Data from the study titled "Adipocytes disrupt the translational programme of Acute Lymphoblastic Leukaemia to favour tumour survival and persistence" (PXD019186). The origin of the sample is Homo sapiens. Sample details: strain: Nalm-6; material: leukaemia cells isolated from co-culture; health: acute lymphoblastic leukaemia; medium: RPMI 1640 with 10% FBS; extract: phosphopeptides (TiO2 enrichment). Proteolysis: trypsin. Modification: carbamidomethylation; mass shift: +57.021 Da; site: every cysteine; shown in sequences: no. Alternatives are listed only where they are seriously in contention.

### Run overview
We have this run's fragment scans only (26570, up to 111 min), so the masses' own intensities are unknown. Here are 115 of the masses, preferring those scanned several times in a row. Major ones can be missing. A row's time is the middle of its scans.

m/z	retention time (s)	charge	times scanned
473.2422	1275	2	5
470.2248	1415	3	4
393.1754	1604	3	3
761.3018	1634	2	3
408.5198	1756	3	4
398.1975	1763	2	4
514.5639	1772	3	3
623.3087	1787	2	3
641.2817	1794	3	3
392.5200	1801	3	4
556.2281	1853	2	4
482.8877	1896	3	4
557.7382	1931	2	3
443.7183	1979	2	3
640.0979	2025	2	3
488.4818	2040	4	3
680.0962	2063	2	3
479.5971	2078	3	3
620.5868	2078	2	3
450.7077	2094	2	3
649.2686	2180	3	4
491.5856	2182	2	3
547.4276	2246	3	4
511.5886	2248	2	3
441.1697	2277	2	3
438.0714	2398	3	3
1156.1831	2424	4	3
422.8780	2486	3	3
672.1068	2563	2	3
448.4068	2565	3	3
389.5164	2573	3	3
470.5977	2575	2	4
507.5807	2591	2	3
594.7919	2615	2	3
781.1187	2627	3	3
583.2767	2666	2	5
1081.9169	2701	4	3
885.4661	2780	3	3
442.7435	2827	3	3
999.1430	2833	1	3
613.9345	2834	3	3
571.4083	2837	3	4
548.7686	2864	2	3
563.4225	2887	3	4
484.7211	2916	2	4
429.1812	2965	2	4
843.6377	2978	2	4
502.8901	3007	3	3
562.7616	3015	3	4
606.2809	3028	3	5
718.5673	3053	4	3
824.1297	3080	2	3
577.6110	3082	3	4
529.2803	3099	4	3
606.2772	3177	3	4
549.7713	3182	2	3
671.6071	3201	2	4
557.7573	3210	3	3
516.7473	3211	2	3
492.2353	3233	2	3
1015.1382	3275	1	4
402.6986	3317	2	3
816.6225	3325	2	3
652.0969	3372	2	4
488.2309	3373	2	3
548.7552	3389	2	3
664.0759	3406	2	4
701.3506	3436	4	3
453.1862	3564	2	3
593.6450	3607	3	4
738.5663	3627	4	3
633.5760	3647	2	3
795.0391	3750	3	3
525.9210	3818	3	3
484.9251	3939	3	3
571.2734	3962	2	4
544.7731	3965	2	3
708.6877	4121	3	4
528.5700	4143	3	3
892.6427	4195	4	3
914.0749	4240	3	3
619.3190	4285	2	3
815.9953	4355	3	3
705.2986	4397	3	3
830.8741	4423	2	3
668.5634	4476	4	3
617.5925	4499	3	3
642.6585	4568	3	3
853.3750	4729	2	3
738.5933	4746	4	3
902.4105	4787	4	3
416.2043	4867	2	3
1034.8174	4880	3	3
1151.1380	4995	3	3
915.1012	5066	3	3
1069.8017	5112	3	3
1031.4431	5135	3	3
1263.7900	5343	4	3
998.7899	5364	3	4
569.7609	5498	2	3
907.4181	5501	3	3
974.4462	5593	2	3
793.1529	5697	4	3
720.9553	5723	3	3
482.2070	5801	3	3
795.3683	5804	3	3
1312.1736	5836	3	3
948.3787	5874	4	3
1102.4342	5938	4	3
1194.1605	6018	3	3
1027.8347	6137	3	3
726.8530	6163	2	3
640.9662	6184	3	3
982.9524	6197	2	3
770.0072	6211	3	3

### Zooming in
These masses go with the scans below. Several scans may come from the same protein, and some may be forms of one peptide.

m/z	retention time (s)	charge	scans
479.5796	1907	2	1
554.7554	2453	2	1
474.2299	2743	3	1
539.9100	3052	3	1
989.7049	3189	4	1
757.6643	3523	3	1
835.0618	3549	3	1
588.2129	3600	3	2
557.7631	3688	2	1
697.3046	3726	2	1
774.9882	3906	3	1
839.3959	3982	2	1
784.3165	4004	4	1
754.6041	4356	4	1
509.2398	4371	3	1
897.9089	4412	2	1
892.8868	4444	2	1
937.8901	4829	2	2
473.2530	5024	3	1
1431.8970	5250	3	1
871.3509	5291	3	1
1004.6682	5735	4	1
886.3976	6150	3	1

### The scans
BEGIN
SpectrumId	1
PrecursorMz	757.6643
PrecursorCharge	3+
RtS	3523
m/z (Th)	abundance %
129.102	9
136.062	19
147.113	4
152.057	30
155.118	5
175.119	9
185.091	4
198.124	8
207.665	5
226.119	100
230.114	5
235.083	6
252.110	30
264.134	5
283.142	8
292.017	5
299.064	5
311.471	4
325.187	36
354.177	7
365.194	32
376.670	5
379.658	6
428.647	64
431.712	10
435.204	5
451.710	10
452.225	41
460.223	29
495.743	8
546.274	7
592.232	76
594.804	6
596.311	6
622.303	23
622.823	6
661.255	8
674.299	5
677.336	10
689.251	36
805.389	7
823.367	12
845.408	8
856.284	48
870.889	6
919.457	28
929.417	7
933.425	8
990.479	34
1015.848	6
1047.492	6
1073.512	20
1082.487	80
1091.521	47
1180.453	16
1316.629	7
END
Proposed peptides:
1) NHLSPQQGGATPQVPS[Phospho]PCCR | 99%
Assigned peaks: 226.119 internal PQ; 1082.487 y9-H3PO4; 592.232 y4; 428.647 y6^2; 856.284 y6; 1091.521 b11; 452.225 b4; 325.187 internal PQV; 990.479 b10; 365.194 b3; 252.110 b2; 460.223 b9^2; 1073.512 b11-H2O; 1180.453 y9; 677.336 b6; 431.712 b8^2; 451.710 b9-NH3^2; 175.119 y1; 495.743 b10^2; 198.124 internal PQ-CO; 661.255 y5-H3PO4; 805.389 b7; 354.177 internal PQQ; 1316.629 b13; 235.083 b2-NH3; 379.658 y6-H3PO4^2; 230.114 internal GAT; 435.204 b4-NH3; 185.091 internal SP

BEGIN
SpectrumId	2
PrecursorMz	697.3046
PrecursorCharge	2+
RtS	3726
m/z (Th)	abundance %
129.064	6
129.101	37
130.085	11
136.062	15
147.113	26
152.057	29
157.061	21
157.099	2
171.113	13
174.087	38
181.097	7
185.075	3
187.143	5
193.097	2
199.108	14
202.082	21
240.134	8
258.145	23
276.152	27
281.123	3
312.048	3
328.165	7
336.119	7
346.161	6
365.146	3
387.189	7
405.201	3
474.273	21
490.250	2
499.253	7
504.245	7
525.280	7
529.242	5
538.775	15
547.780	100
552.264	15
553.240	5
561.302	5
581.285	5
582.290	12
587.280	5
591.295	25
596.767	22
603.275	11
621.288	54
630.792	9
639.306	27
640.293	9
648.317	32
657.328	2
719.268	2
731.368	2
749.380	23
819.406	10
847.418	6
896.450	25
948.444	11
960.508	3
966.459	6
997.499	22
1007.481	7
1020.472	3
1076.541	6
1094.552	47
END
Proposed peptides:
1) NSPTFKS[Phospho]FEEK | 98%
Assigned peaks: 547.780 y9-H3PO4^2; 621.288 y5-H3PO4; 1094.552 y9-H3PO4; 174.087 a2; 129.101 y1-H2O; 648.317 precursor-H3PO4^2; 276.152 y2; 147.113 y1; 896.450 y7-H3PO4; 591.295 y10-H3PO4^2; 749.380 y6-H3PO4; 258.145 y2-H2O; 997.499 y8-H3PO4; 596.767 y9^2; 202.082 b2; 474.273 internal PTFK; 552.264 y4; 199.108 internal PT; 171.113 internal PT-CO; 130.085 y1-NH3; 640.293 y10^2; 499.253 y8-H3PO4^2; 387.189 y3-H2O; 181.097 internal PT-H2O; 529.242 b5-H2O; 1020.472 b9-H3PO4; 281.123 b3-H2O; 405.201 y3; 719.268 y5; 657.328 b6-H2O

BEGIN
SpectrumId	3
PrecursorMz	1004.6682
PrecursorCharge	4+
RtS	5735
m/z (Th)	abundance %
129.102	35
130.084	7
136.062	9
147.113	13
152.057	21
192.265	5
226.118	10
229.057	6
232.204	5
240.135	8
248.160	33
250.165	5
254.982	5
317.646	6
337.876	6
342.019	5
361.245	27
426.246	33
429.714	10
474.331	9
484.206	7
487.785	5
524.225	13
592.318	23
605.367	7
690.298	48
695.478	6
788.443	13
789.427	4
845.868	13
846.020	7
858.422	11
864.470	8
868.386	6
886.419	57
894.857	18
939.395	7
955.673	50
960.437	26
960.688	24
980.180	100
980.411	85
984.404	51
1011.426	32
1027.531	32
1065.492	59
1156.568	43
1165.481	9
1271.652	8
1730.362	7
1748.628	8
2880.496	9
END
Proposed peptides:
1) VTRS[Phospho]PS[Phospho]PVPQEEHS[Phospho]DPEMTEEEKEYQMMLLTK | 80%
2) VT[Phospho]RSPS[Phospho]PVPQEEHS[Phospho]DPEMTEEEKEYQMMLLTK | 10%
Assigned peaks, assuming the first: 980.180 precursor-H3PO4^4; 1065.492 y17^2; 886.419 b8-H3PO4; 984.404 b8; 690.298 b6-H3PO4; 1156.568 y9; 129.102 y1-H2O; 426.246 b4-H3PO4; 248.160 y2; 1011.426 y24^3; 1027.531 y8; 361.245 y3; 894.857 b15-H3PO4^2; 524.225 b4; 147.113 y1; 226.118 internal PQ; 474.331 y4; 864.470 y7; 605.367 y5; 130.084 y1-NH3; 484.206 internal PQEE

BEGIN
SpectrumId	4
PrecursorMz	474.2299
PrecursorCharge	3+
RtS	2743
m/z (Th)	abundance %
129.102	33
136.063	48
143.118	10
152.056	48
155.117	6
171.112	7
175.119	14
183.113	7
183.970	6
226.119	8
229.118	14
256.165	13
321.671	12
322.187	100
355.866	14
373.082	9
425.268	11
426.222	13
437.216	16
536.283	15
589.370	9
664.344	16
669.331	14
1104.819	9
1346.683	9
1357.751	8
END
Proposed peptides:
1) KVHS[Phospho]PQQVDFR | 99%
Assigned peaks: 322.187 y2; 664.344 y5; 437.216 y3; 536.283 y4; 175.119 y1

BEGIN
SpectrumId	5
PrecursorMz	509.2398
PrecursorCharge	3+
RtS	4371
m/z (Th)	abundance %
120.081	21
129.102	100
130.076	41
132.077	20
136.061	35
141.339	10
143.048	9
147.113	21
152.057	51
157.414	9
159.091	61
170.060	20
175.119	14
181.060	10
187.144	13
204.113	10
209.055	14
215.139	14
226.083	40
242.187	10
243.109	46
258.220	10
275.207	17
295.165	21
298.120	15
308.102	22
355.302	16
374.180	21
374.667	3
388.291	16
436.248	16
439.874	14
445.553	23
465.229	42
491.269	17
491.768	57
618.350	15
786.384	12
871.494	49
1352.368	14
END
Proposed peptides: no peptide assigned

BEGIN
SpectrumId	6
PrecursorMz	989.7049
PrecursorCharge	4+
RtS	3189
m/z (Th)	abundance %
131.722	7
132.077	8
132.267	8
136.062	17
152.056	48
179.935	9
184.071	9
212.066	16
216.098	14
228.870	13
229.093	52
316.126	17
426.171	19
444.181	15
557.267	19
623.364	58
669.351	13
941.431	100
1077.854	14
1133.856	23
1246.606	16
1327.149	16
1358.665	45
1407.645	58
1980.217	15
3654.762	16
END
Proposed peptides:
1) NNSQIASGQNQPQAAAGSHQLSM[Oxidation]GQPHNAAGPS[Phospho]PHTLR | 50%
2) NNSQIASGQNQPQAAAGSHQLS[Phospho]M[Oxidation]GQPHNAAGPSPHTLR | 5%
3) NNSQIASGQNQPQAAAGS[Phospho]HQLSM[Oxidation]GQPHNAAGPSPHTLR | 5%
Assigned peaks, assuming the first: 623.364 y5; 1407.645 y27^2; 229.093 b2; 1358.665 y27-H3PO4^2; 1133.856 y33^3; 426.171 b4-H2O; 557.267 b5; 316.126 b3; 212.066 b2-NH3; 444.181 b4; 216.098 internal SQ

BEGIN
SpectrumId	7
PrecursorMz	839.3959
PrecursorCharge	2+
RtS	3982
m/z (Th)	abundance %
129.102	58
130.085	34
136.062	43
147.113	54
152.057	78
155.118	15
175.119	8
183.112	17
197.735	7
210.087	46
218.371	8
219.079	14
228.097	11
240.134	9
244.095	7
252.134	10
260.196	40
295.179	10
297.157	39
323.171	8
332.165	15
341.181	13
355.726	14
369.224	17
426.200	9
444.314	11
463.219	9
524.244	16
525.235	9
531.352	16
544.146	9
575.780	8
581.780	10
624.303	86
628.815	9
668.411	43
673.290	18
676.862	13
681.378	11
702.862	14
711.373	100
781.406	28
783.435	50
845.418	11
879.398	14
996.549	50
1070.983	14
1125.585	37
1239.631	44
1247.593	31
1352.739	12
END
Proposed peptides:
1) ASS[Phospho]LNENVDHSALLK | 90%
2) AS[Phospho]SLNENVDHSALLK | 5%
Assigned peaks, assuming the first: 711.373 y13-H3PO4^2; 129.102 y1-H2O; 147.113 y1; 783.435 y7; 996.549 y9; 1239.631 y11; 668.411 y6; 260.196 y2; 1125.585 y10; 130.085 y1-NH3; 531.352 y5; 341.181 b4-H3PO4; 676.862 y12^2; 1352.739 y12; 444.314 y4; 228.097 b3-H3PO4; 525.235 b10-H3PO4^2; 244.095 internal NE

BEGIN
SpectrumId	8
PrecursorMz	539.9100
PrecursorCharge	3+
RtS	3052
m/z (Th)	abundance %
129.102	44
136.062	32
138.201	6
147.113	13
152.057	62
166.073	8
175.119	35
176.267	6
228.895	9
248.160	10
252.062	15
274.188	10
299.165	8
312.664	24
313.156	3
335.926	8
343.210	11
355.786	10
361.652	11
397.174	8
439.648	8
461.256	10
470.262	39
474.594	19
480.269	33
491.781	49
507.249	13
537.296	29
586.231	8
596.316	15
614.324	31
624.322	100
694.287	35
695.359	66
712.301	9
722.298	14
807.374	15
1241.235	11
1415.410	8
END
Proposed peptides:
1) RLSS[Phospho]TSLASGHS[Phospho]VR | 45%
2) RLS[Phospho]STSLASGHS[Phospho]VR | 40%
3) RLSST[Phospho]SLASGHS[Phospho]VR | 10%
4) RLSSTS[Phospho]LASGHS[Phospho]VR | 5%
Assigned peaks, assuming the first: 624.322 y6-H3PO4; 695.359 y7-H3PO4; 694.287 b6-H2O; 175.119 y1; 480.269 y4-H3PO4; 614.324 b6-H3PO4; 537.296 y5-H3PO4; 312.664 y6-H3PO4^2; 807.374 b7-H2O; 722.298 y6; 507.249 precursor-H3PO4^3; 343.210 y3-H3PO4; 361.652 y6^2; 274.188 y2; 712.301 b6; 397.174 y7^2

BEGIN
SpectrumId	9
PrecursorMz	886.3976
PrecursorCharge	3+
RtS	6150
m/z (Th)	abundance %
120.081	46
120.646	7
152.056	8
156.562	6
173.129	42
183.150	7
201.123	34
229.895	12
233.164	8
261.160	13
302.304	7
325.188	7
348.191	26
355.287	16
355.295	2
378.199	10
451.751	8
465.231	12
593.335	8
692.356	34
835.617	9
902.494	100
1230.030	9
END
Proposed peptides:
1) SLFLEAACHDSDS[Phospho]LEPLNLSSGSK | 55%
2) SLFLEAACHDS[Phospho]DSLEPLNLSSGSK | 35%
Assigned peaks, assuming the first: 902.494 y9; 120.081 immonium F; 173.129 a2; 692.356 y7; 201.123 b2; 348.191 b3; 261.160 internal LF; 465.231 y5; 378.199 y4; 451.751 y9^2; 233.164 internal LF-CO; 325.188 internal PLN

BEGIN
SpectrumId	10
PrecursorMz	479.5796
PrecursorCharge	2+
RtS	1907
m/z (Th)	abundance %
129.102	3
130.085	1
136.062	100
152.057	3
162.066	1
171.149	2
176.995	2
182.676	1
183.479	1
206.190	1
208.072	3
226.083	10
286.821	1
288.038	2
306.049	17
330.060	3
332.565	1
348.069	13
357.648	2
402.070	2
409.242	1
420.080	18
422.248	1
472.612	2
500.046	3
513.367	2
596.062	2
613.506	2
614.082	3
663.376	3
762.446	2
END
Proposed peptides: no peptide assigned

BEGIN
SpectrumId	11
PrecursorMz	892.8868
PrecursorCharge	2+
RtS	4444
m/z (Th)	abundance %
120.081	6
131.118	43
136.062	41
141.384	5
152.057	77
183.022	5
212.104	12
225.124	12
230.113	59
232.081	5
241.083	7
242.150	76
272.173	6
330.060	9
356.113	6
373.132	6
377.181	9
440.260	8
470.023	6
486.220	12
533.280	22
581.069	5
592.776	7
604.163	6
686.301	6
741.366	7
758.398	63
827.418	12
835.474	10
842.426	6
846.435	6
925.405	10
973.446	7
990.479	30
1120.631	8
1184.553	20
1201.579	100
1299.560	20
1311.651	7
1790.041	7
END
Proposed peptides:
1) LQEDPNYS[Phospho]PQRFPN | 99%
Assigned peaks: 1201.579 y10-H3PO4; 242.150 b2; 758.398 y6; 230.113 y2; 990.479 y8-H3PO4; 533.280 y4; 1299.560 y10; 827.418 y7-H3PO4; 486.220 b4; 212.104 y2-H2O; 225.124 b2-NH3; 925.405 y7; 377.181 y3; 741.366 y6-NH3; 120.081 immonium F

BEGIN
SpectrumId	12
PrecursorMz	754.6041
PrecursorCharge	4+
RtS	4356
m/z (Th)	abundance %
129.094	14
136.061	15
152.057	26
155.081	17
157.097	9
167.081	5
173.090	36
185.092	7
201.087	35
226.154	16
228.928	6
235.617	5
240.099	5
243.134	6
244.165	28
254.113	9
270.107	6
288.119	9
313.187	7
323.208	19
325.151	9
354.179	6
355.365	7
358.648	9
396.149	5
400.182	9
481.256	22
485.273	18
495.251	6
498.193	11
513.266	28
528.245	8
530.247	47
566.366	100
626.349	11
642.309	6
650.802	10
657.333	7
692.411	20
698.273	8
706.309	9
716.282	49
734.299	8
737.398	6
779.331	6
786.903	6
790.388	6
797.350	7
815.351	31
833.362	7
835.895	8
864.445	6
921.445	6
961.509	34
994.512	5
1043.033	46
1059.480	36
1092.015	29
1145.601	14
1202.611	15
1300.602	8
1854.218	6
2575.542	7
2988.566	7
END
Proposed peptides:
1) AESSSGGGTVPSSAGILEQGPSPGDGS[Phospho]PPKPK | 90%
Assigned peaks: 566.366 y5; 716.282 b9-H2O; 530.247 y10^2; 1043.033 y22-H3PO4^2; 1059.480 y10; 173.090 a2; 201.087 b2; 961.509 y10-H3PO4; 815.351 b10-H2O; 1092.015 y22^2; 513.266 internal PSSAGI; 244.165 y2; 481.256 y10-H3PO4^2; 692.411 y7-H3PO4; 323.208 internal PPK; 155.081 internal GP; 226.154 y2-H2O; 1202.611 y13-H3PO4; 1145.601 y12-H3PO4; 650.802 y13^2; 288.119 b3; 157.097 internal PS-CO; 400.182 internal PSSAG; 706.309 y14-NH3^2; 734.299 b9; 1300.602 y13; 835.895 y16^2; 185.092 internal PS; 833.362 b10; 270.107 b3-H2O; 790.388 y7; 786.903 y16-H3PO4^2; 864.445 y9-H3PO4; 243.134 internal LE; 994.512 y21-H3PO4^2; 167.081 internal PS-H2O

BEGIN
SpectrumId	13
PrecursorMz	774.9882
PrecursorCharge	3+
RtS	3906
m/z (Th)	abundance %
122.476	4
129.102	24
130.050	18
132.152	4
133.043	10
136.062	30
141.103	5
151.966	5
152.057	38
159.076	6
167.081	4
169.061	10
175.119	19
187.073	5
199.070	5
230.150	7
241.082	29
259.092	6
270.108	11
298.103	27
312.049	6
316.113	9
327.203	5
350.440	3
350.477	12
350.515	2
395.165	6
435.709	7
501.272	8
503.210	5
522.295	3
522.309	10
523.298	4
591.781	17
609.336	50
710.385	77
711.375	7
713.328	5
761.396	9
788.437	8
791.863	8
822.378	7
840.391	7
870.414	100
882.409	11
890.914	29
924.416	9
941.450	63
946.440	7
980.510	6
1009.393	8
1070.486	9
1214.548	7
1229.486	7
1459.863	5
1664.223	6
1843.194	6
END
Proposed peptides:
1) EGEEPTKGNS[Phospho]GSEACTSSFLR | 75%
2) EGEEPT[Phospho]KGNSGSEACTSSFLR | 20%
Assigned peaks, assuming the first: 870.414 y7; 710.385 y6; 941.450 y8; 609.336 y5; 890.914 y17-H3PO4^2; 241.082 internal EE-H2O; 298.103 b3-H2O; 175.119 y1; 133.043 immonium C(cam); 522.309 y4; 169.061 b2-H2O; 924.416 b9-H2O; 1070.486 y9; 316.113 b3; 791.863 y15-H3PO4^2; 230.150 internal TK; 435.709 y7^2; 1214.548 y11; 259.092 internal EE; 159.076 a2; 327.203 internal PTK; 187.073 b2

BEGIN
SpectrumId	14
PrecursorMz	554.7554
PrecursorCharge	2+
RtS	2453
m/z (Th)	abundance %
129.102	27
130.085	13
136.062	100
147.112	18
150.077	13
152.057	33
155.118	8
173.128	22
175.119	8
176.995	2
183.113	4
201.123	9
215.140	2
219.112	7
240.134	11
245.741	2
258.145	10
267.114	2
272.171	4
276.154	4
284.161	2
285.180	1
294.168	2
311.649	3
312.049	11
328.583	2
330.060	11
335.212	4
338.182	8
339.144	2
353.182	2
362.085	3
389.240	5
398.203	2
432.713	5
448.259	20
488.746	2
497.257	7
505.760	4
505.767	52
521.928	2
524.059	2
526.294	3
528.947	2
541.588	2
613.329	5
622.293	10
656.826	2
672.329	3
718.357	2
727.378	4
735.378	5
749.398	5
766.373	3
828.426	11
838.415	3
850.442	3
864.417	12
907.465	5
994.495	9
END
Proposed peptides:
1) S[Phospho]LTNSHLEK | 95%
Assigned peaks: 505.767 precursor-H3PO4^2; 129.102 y1-H2O; 147.112 y1; 130.085 y1-NH3; 864.417 b8-H3PO4; 828.426 y7; 622.293 b6-H3PO4; 258.145 y2-H2O; 338.182 internal SHL; 613.329 y5; 389.240 y3; 735.378 b7-H3PO4; 432.713 b8-H3PO4^2; 276.154 y2; 183.113 b2-H3PO4; 727.378 y6; 311.649 b6-H3PO4^2; 526.294 y4; 284.161 b3-H3PO4; 398.203 b4-H3PO4

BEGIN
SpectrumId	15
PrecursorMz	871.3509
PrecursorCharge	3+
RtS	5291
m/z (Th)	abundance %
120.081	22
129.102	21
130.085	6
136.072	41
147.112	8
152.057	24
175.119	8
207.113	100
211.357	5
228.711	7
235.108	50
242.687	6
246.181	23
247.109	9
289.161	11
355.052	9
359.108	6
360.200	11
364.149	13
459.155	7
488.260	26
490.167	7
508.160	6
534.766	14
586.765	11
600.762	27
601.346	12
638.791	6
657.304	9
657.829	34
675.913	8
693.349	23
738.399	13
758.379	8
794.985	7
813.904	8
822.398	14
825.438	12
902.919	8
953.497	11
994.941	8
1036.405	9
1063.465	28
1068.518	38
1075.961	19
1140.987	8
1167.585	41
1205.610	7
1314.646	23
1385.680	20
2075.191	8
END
Proposed peptides:
1) SFEYS[Phospho]DCEEAFVDQSHLQANR | 98%
Assigned peaks: 207.113 a2; 235.108 b2; 1167.585 y10; 1068.518 y9; 657.829 y11^2; 488.260 y4; 1314.646 y11; 693.349 y12^2; 120.081 immonium F; 1385.680 y12; 1075.961 y18-H3PO4^2; 822.398 y14^2; 534.766 y9^2; 364.149 b3; 738.399 y6; 825.438 y7; 601.346 y5; 360.200 y3; 289.161 y2; 953.497 y8; 175.119 y1

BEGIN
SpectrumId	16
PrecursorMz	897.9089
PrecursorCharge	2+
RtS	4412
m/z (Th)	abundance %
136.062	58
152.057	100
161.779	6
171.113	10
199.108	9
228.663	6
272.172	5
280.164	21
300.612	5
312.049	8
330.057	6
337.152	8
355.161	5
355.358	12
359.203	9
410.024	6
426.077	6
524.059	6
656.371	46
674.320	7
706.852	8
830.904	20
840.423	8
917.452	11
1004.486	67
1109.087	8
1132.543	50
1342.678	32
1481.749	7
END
Proposed peptides:
1) TPSS[Phospho]PLQSCTPSLSPR | 70%
2) TPS[Phospho]SPLQSCTPSLSPR | 15%
3) T[Phospho]PSSPLQSCTPSLSPR | 10%
Assigned peaks, assuming the first: 1004.486 y9; 1132.543 y10; 656.371 y6; 1342.678 y12; 917.452 y8; 171.113 a2; 359.203 y3; 199.108 b2; 355.161 b4-H3PO4; 272.172 y2

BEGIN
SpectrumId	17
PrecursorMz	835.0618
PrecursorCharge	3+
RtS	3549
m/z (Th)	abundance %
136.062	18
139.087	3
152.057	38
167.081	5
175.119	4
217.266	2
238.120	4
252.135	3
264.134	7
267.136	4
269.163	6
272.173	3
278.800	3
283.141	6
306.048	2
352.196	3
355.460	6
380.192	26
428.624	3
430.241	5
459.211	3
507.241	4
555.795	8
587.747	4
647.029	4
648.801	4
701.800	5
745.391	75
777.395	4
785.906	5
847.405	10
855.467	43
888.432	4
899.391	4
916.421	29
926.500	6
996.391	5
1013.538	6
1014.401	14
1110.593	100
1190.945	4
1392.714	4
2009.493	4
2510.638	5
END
Proposed peptides:
1) S[Phospho]PPTQHTGQPPGQPSAPSQLSAPR | 85%
Assigned peaks: 1110.593 y11; 745.391 y15^2; 855.467 y8; 916.421 b9-H3PO4; 380.192 internal GQPP; 1014.401 b9; 555.795 y11^2; 264.134 b3-H3PO4; 926.500 y9; 1013.538 y10; 283.141 internal GQP; 996.391 b9-H2O; 430.241 y4; 167.081 b2-H3PO4; 507.241 b10-H3PO4^2; 1392.714 y14; 175.119 y1; 252.135 internal PPG; 272.173 y2

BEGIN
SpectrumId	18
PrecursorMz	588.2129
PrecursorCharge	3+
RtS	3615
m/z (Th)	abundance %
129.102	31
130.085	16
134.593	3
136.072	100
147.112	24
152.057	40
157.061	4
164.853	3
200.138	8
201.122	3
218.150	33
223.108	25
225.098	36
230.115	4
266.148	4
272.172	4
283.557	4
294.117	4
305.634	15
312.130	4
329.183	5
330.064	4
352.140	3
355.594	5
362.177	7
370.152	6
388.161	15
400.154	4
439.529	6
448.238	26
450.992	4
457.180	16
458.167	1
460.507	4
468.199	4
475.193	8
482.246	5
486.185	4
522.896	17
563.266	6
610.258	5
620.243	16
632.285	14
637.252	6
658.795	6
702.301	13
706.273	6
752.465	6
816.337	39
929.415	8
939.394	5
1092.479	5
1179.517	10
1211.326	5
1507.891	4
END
Proposed peptides:
1) YSHSYLS[Phospho]DS[Phospho]DTEAK | 95%
Assigned peaks: 218.150 y2; 129.102 y1-H2O; 448.238 y4; 223.108 a2; 147.112 y1; 620.243 b5-H2O; 130.085 y1-NH3; 457.180 b4-H2O; 388.161 b3; 632.285 y6-H3PO4; 475.193 b4; 200.138 y2-H2O; 370.152 b3-H2O; 563.266 y5; 329.183 y3-H2O; 294.117 internal SHS-H2O; 468.199 b8-H3PO4^2; 312.130 internal SHS; 201.122 y2-NH3

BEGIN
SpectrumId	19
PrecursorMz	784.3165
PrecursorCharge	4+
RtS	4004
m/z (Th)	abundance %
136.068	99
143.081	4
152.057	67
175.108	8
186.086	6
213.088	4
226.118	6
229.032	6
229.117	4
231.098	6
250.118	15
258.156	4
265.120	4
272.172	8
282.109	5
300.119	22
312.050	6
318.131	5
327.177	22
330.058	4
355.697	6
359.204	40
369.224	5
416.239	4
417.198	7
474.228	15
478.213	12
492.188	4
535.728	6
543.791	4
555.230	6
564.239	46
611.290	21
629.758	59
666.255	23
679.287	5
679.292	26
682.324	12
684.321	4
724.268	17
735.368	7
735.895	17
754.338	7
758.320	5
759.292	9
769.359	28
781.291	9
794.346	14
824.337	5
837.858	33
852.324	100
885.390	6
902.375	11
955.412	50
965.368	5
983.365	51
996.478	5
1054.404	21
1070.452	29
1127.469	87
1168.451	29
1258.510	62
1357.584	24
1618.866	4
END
Proposed peptides:
1) RTS[Phospho]PSDGAMANYESTEVMGDGESAHDSPR | 95%
Assigned peaks: 852.324 b8; 1127.469 y11; 1258.510 y12; 629.758 y12^2; 983.365 b9; 955.412 y9; 564.239 y11^2; 359.204 y3; 837.858 y16^2; 1070.452 y10; 1168.451 b11; 769.359 y7; 679.292 y13^2; 1357.584 y13; 666.255 b12^2; 300.119 internal PSD; 327.177 b3-H3PO4; 611.290 y5; 1054.404 b10; 724.268 b6; 474.228 y4; 794.346 y15^2; 682.324 y6; 478.213 y9^2; 902.375 y17^2; 781.291 b7; 272.172 y2; 417.198 internal STEV; 754.338 b8-H3PO4; 186.086 internal AN; 555.230 y11-H2O^2; 535.728 y10^2; 885.390 b9-H3PO4; 231.098 internal TE; 282.109 internal PSD-H2O; 318.131 internal EST; 965.368 b9-H2O; 258.156 b2; 492.188 b9^2; 229.117 internal EV; 213.088 internal TE-H2O

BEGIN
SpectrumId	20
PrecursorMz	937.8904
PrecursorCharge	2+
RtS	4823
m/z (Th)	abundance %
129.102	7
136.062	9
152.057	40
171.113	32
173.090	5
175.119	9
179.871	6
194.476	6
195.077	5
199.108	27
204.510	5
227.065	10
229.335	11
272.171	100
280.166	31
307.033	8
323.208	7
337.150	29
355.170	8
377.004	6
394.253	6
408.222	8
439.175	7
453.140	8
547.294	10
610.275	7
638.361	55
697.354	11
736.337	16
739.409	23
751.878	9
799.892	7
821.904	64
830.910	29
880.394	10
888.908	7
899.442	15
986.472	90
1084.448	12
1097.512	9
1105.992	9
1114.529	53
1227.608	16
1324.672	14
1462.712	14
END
Proposed peptides:
1) TPSS[Phospho]PLQSCTPSLS[Phospho]PR | 60%
2) TPS[Phospho]SPLQSCTPSLS[Phospho]PR | 30%
Assigned peaks, assuming the first: 272.171 y2; 986.472 y9-H3PO4; 638.361 y6-H3PO4; 1114.529 y10-H3PO4; 171.113 a2; 199.108 b2; 739.409 y7-H3PO4; 736.337 y6; 1227.608 y11-H3PO4; 899.442 y8-H3PO4; 1324.672 y12-H3PO4; 1084.448 y9; 175.119 y1; 453.140 b4; 439.175 y3; 888.908 precursor-H3PO4^2

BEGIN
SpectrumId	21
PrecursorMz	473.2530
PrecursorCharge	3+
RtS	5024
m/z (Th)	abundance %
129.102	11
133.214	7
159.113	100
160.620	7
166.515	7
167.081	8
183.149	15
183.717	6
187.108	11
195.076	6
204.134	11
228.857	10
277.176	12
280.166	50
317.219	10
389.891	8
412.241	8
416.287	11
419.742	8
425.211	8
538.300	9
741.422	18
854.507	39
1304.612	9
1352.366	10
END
Proposed peptides:
1) SVS[Phospho]PLLSTHVLGK | 90%
2) S[Phospho]VSPLLSTHVLGK | 10%
Assigned peaks, assuming the first: 159.113 y3^2; 854.507 y8; 741.422 y7; 277.176 y5^2; 416.287 y4; 187.108 b2; 204.134 y2; 129.102 y1-H2O; 317.219 y3; 425.211 internal STHV

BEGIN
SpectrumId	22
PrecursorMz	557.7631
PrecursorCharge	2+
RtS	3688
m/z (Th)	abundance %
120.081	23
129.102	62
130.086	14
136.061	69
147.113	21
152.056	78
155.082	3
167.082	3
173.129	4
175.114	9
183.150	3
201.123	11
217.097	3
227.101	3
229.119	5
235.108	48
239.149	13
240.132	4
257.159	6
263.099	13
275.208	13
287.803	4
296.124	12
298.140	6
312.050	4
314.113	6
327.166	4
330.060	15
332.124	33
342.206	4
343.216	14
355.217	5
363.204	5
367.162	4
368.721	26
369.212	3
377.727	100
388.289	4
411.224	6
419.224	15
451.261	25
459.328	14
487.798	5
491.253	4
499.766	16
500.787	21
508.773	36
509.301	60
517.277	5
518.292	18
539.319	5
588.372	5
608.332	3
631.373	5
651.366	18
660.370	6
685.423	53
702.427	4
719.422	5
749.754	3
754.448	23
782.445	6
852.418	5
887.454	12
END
Proposed peptides:
1) DFS[Phospho]PEALKK | 99%
Assigned peaks: 377.727 y7-H3PO4^2; 129.102 y1-H2O; 685.423 y6; 235.108 a2; 508.773 precursor-H3PO4^2; 332.124 b3-H3PO4; 451.261 y8-H3PO4^2; 120.081 immonium F; 754.448 y7-H3PO4; 147.113 y1; 130.086 y1-NH3; 459.328 y4; 343.216 y6^2; 275.208 y2; 263.099 b2; 298.140 internal PEA; 411.224 internal PEAL; 539.319 internal PEALK; 852.418 y7; 588.372 y5; 388.289 y3; 227.101 internal PE

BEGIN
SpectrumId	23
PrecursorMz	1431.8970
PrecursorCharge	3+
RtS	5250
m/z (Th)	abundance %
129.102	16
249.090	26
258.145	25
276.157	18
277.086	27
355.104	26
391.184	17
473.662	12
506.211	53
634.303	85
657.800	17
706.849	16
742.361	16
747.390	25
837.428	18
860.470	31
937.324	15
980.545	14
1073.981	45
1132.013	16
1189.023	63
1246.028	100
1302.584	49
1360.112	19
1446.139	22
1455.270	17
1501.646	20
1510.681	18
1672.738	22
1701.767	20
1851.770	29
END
Proposed peptides:
1) M[Oxidation]ES[Phospho]EGGADDSAEEGDLLDDDDNEDRGDDQLELIKDDEK | 45%
2) M[Oxidation]ESEGGADDS[Phospho]AEEGDLLDDDDNEDRGDDQLELIKDDEK | 45%
Assigned peaks, assuming the first: 634.303 y5; 1189.023 y20^2; 506.211 y4; 860.470 y7; 277.086 b2; 249.090 a2; 747.390 y6; 258.145 y2-H2O; 1501.646 y26-NH3^2; 837.428 y14^2; 276.157 y2; 391.184 y3; 129.102 y1-H2O

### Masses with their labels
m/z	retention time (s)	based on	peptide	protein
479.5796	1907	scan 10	unknown	-
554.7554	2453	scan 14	S[Phospho]LTNSHLEK	SLC38A1
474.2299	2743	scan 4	KVHS[Phospho]PQQVDFR	MYLK
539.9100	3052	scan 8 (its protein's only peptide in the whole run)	RLSS[Phospho]TSLASGHS[Phospho]VR (site uncertain)	PRKD2 (rests on one peptide)
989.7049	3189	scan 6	NNSQIASGQNQPQAAAGSHQLSM[Oxidation]GQPHNAAGPS[Phospho]PHTLR (only a guess)	ARHGAP17, if the peptide is right
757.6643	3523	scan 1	NHLSPQQGGATPQVPS[Phospho]PCCR	SENP3
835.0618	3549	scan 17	S[Phospho]PPTQHTGQPPGQPSAPSQLSAPR	ARHGAP17
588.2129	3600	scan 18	YSHSYLS[Phospho]DS[Phospho]DTEAK	MYO18A
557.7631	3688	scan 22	DFS[Phospho]PEALKK	EIF3H
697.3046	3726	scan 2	NSPTFKS[Phospho]FEEK	TPD52
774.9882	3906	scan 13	EGEEPTKGNS[Phospho]GSEACTSSFLR (site uncertain)	ZNF106
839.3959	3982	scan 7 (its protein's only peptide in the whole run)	ASS[Phospho]LNENVDHSALLK (site uncertain)	PPP1R9B (rests on one peptide)
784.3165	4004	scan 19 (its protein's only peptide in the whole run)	RTS[Phospho]PSDGAMANYESTEVMGDGESAHDSPR	GAPVD1 (or a close relative) (rests on one peptide)
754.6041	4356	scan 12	AESSSGGGTVPSSAGILEQGPSPGDGS[Phospho]PPKPK	ARHGAP17
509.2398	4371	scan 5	unknown	-
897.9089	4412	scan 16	TPSS[Phospho]PLQSCTPSLSPR (site uncertain)	ACD
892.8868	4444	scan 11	LQEDPNYS[Phospho]PQRFPN	BAG6
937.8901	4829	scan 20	TPSS[Phospho]PLQSCTPSLS[Phospho]PR (site uncertain)	ACD
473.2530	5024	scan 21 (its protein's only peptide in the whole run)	SVS[Phospho]PLLSTHVLGK (site uncertain)	MSANTD3 (rests on one peptide)
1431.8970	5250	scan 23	M[Oxidation]ES[Phospho]EGGADDSAEEGDLLDDDDNEDRGDDQLELIKDDEK (site uncertain)	HNRNPC
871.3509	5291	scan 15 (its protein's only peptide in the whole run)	SFEYS[Phospho]DCEEAFVDQSHLQANR	ZNF121 (rests on one peptide)
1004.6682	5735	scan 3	VTRS[Phospho]PS[Phospho]PVPQEEHS[Phospho]DPEMTEEEKEYQMMLLTK (site uncertain)	PNISR
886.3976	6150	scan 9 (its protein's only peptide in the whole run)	SLFLEAACHDSDS[Phospho]LEPLNLSSGSK (site uncertain)	ELK3 (rests on one peptide)

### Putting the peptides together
- Scans 12 and 17: 2 peptides of Rho GTPase-activating protein 17 (ARHGAP17, Q68EM7). These scans cover residues 549-580 and 676-699 of its 881 residues. Scan 6 may belong here too.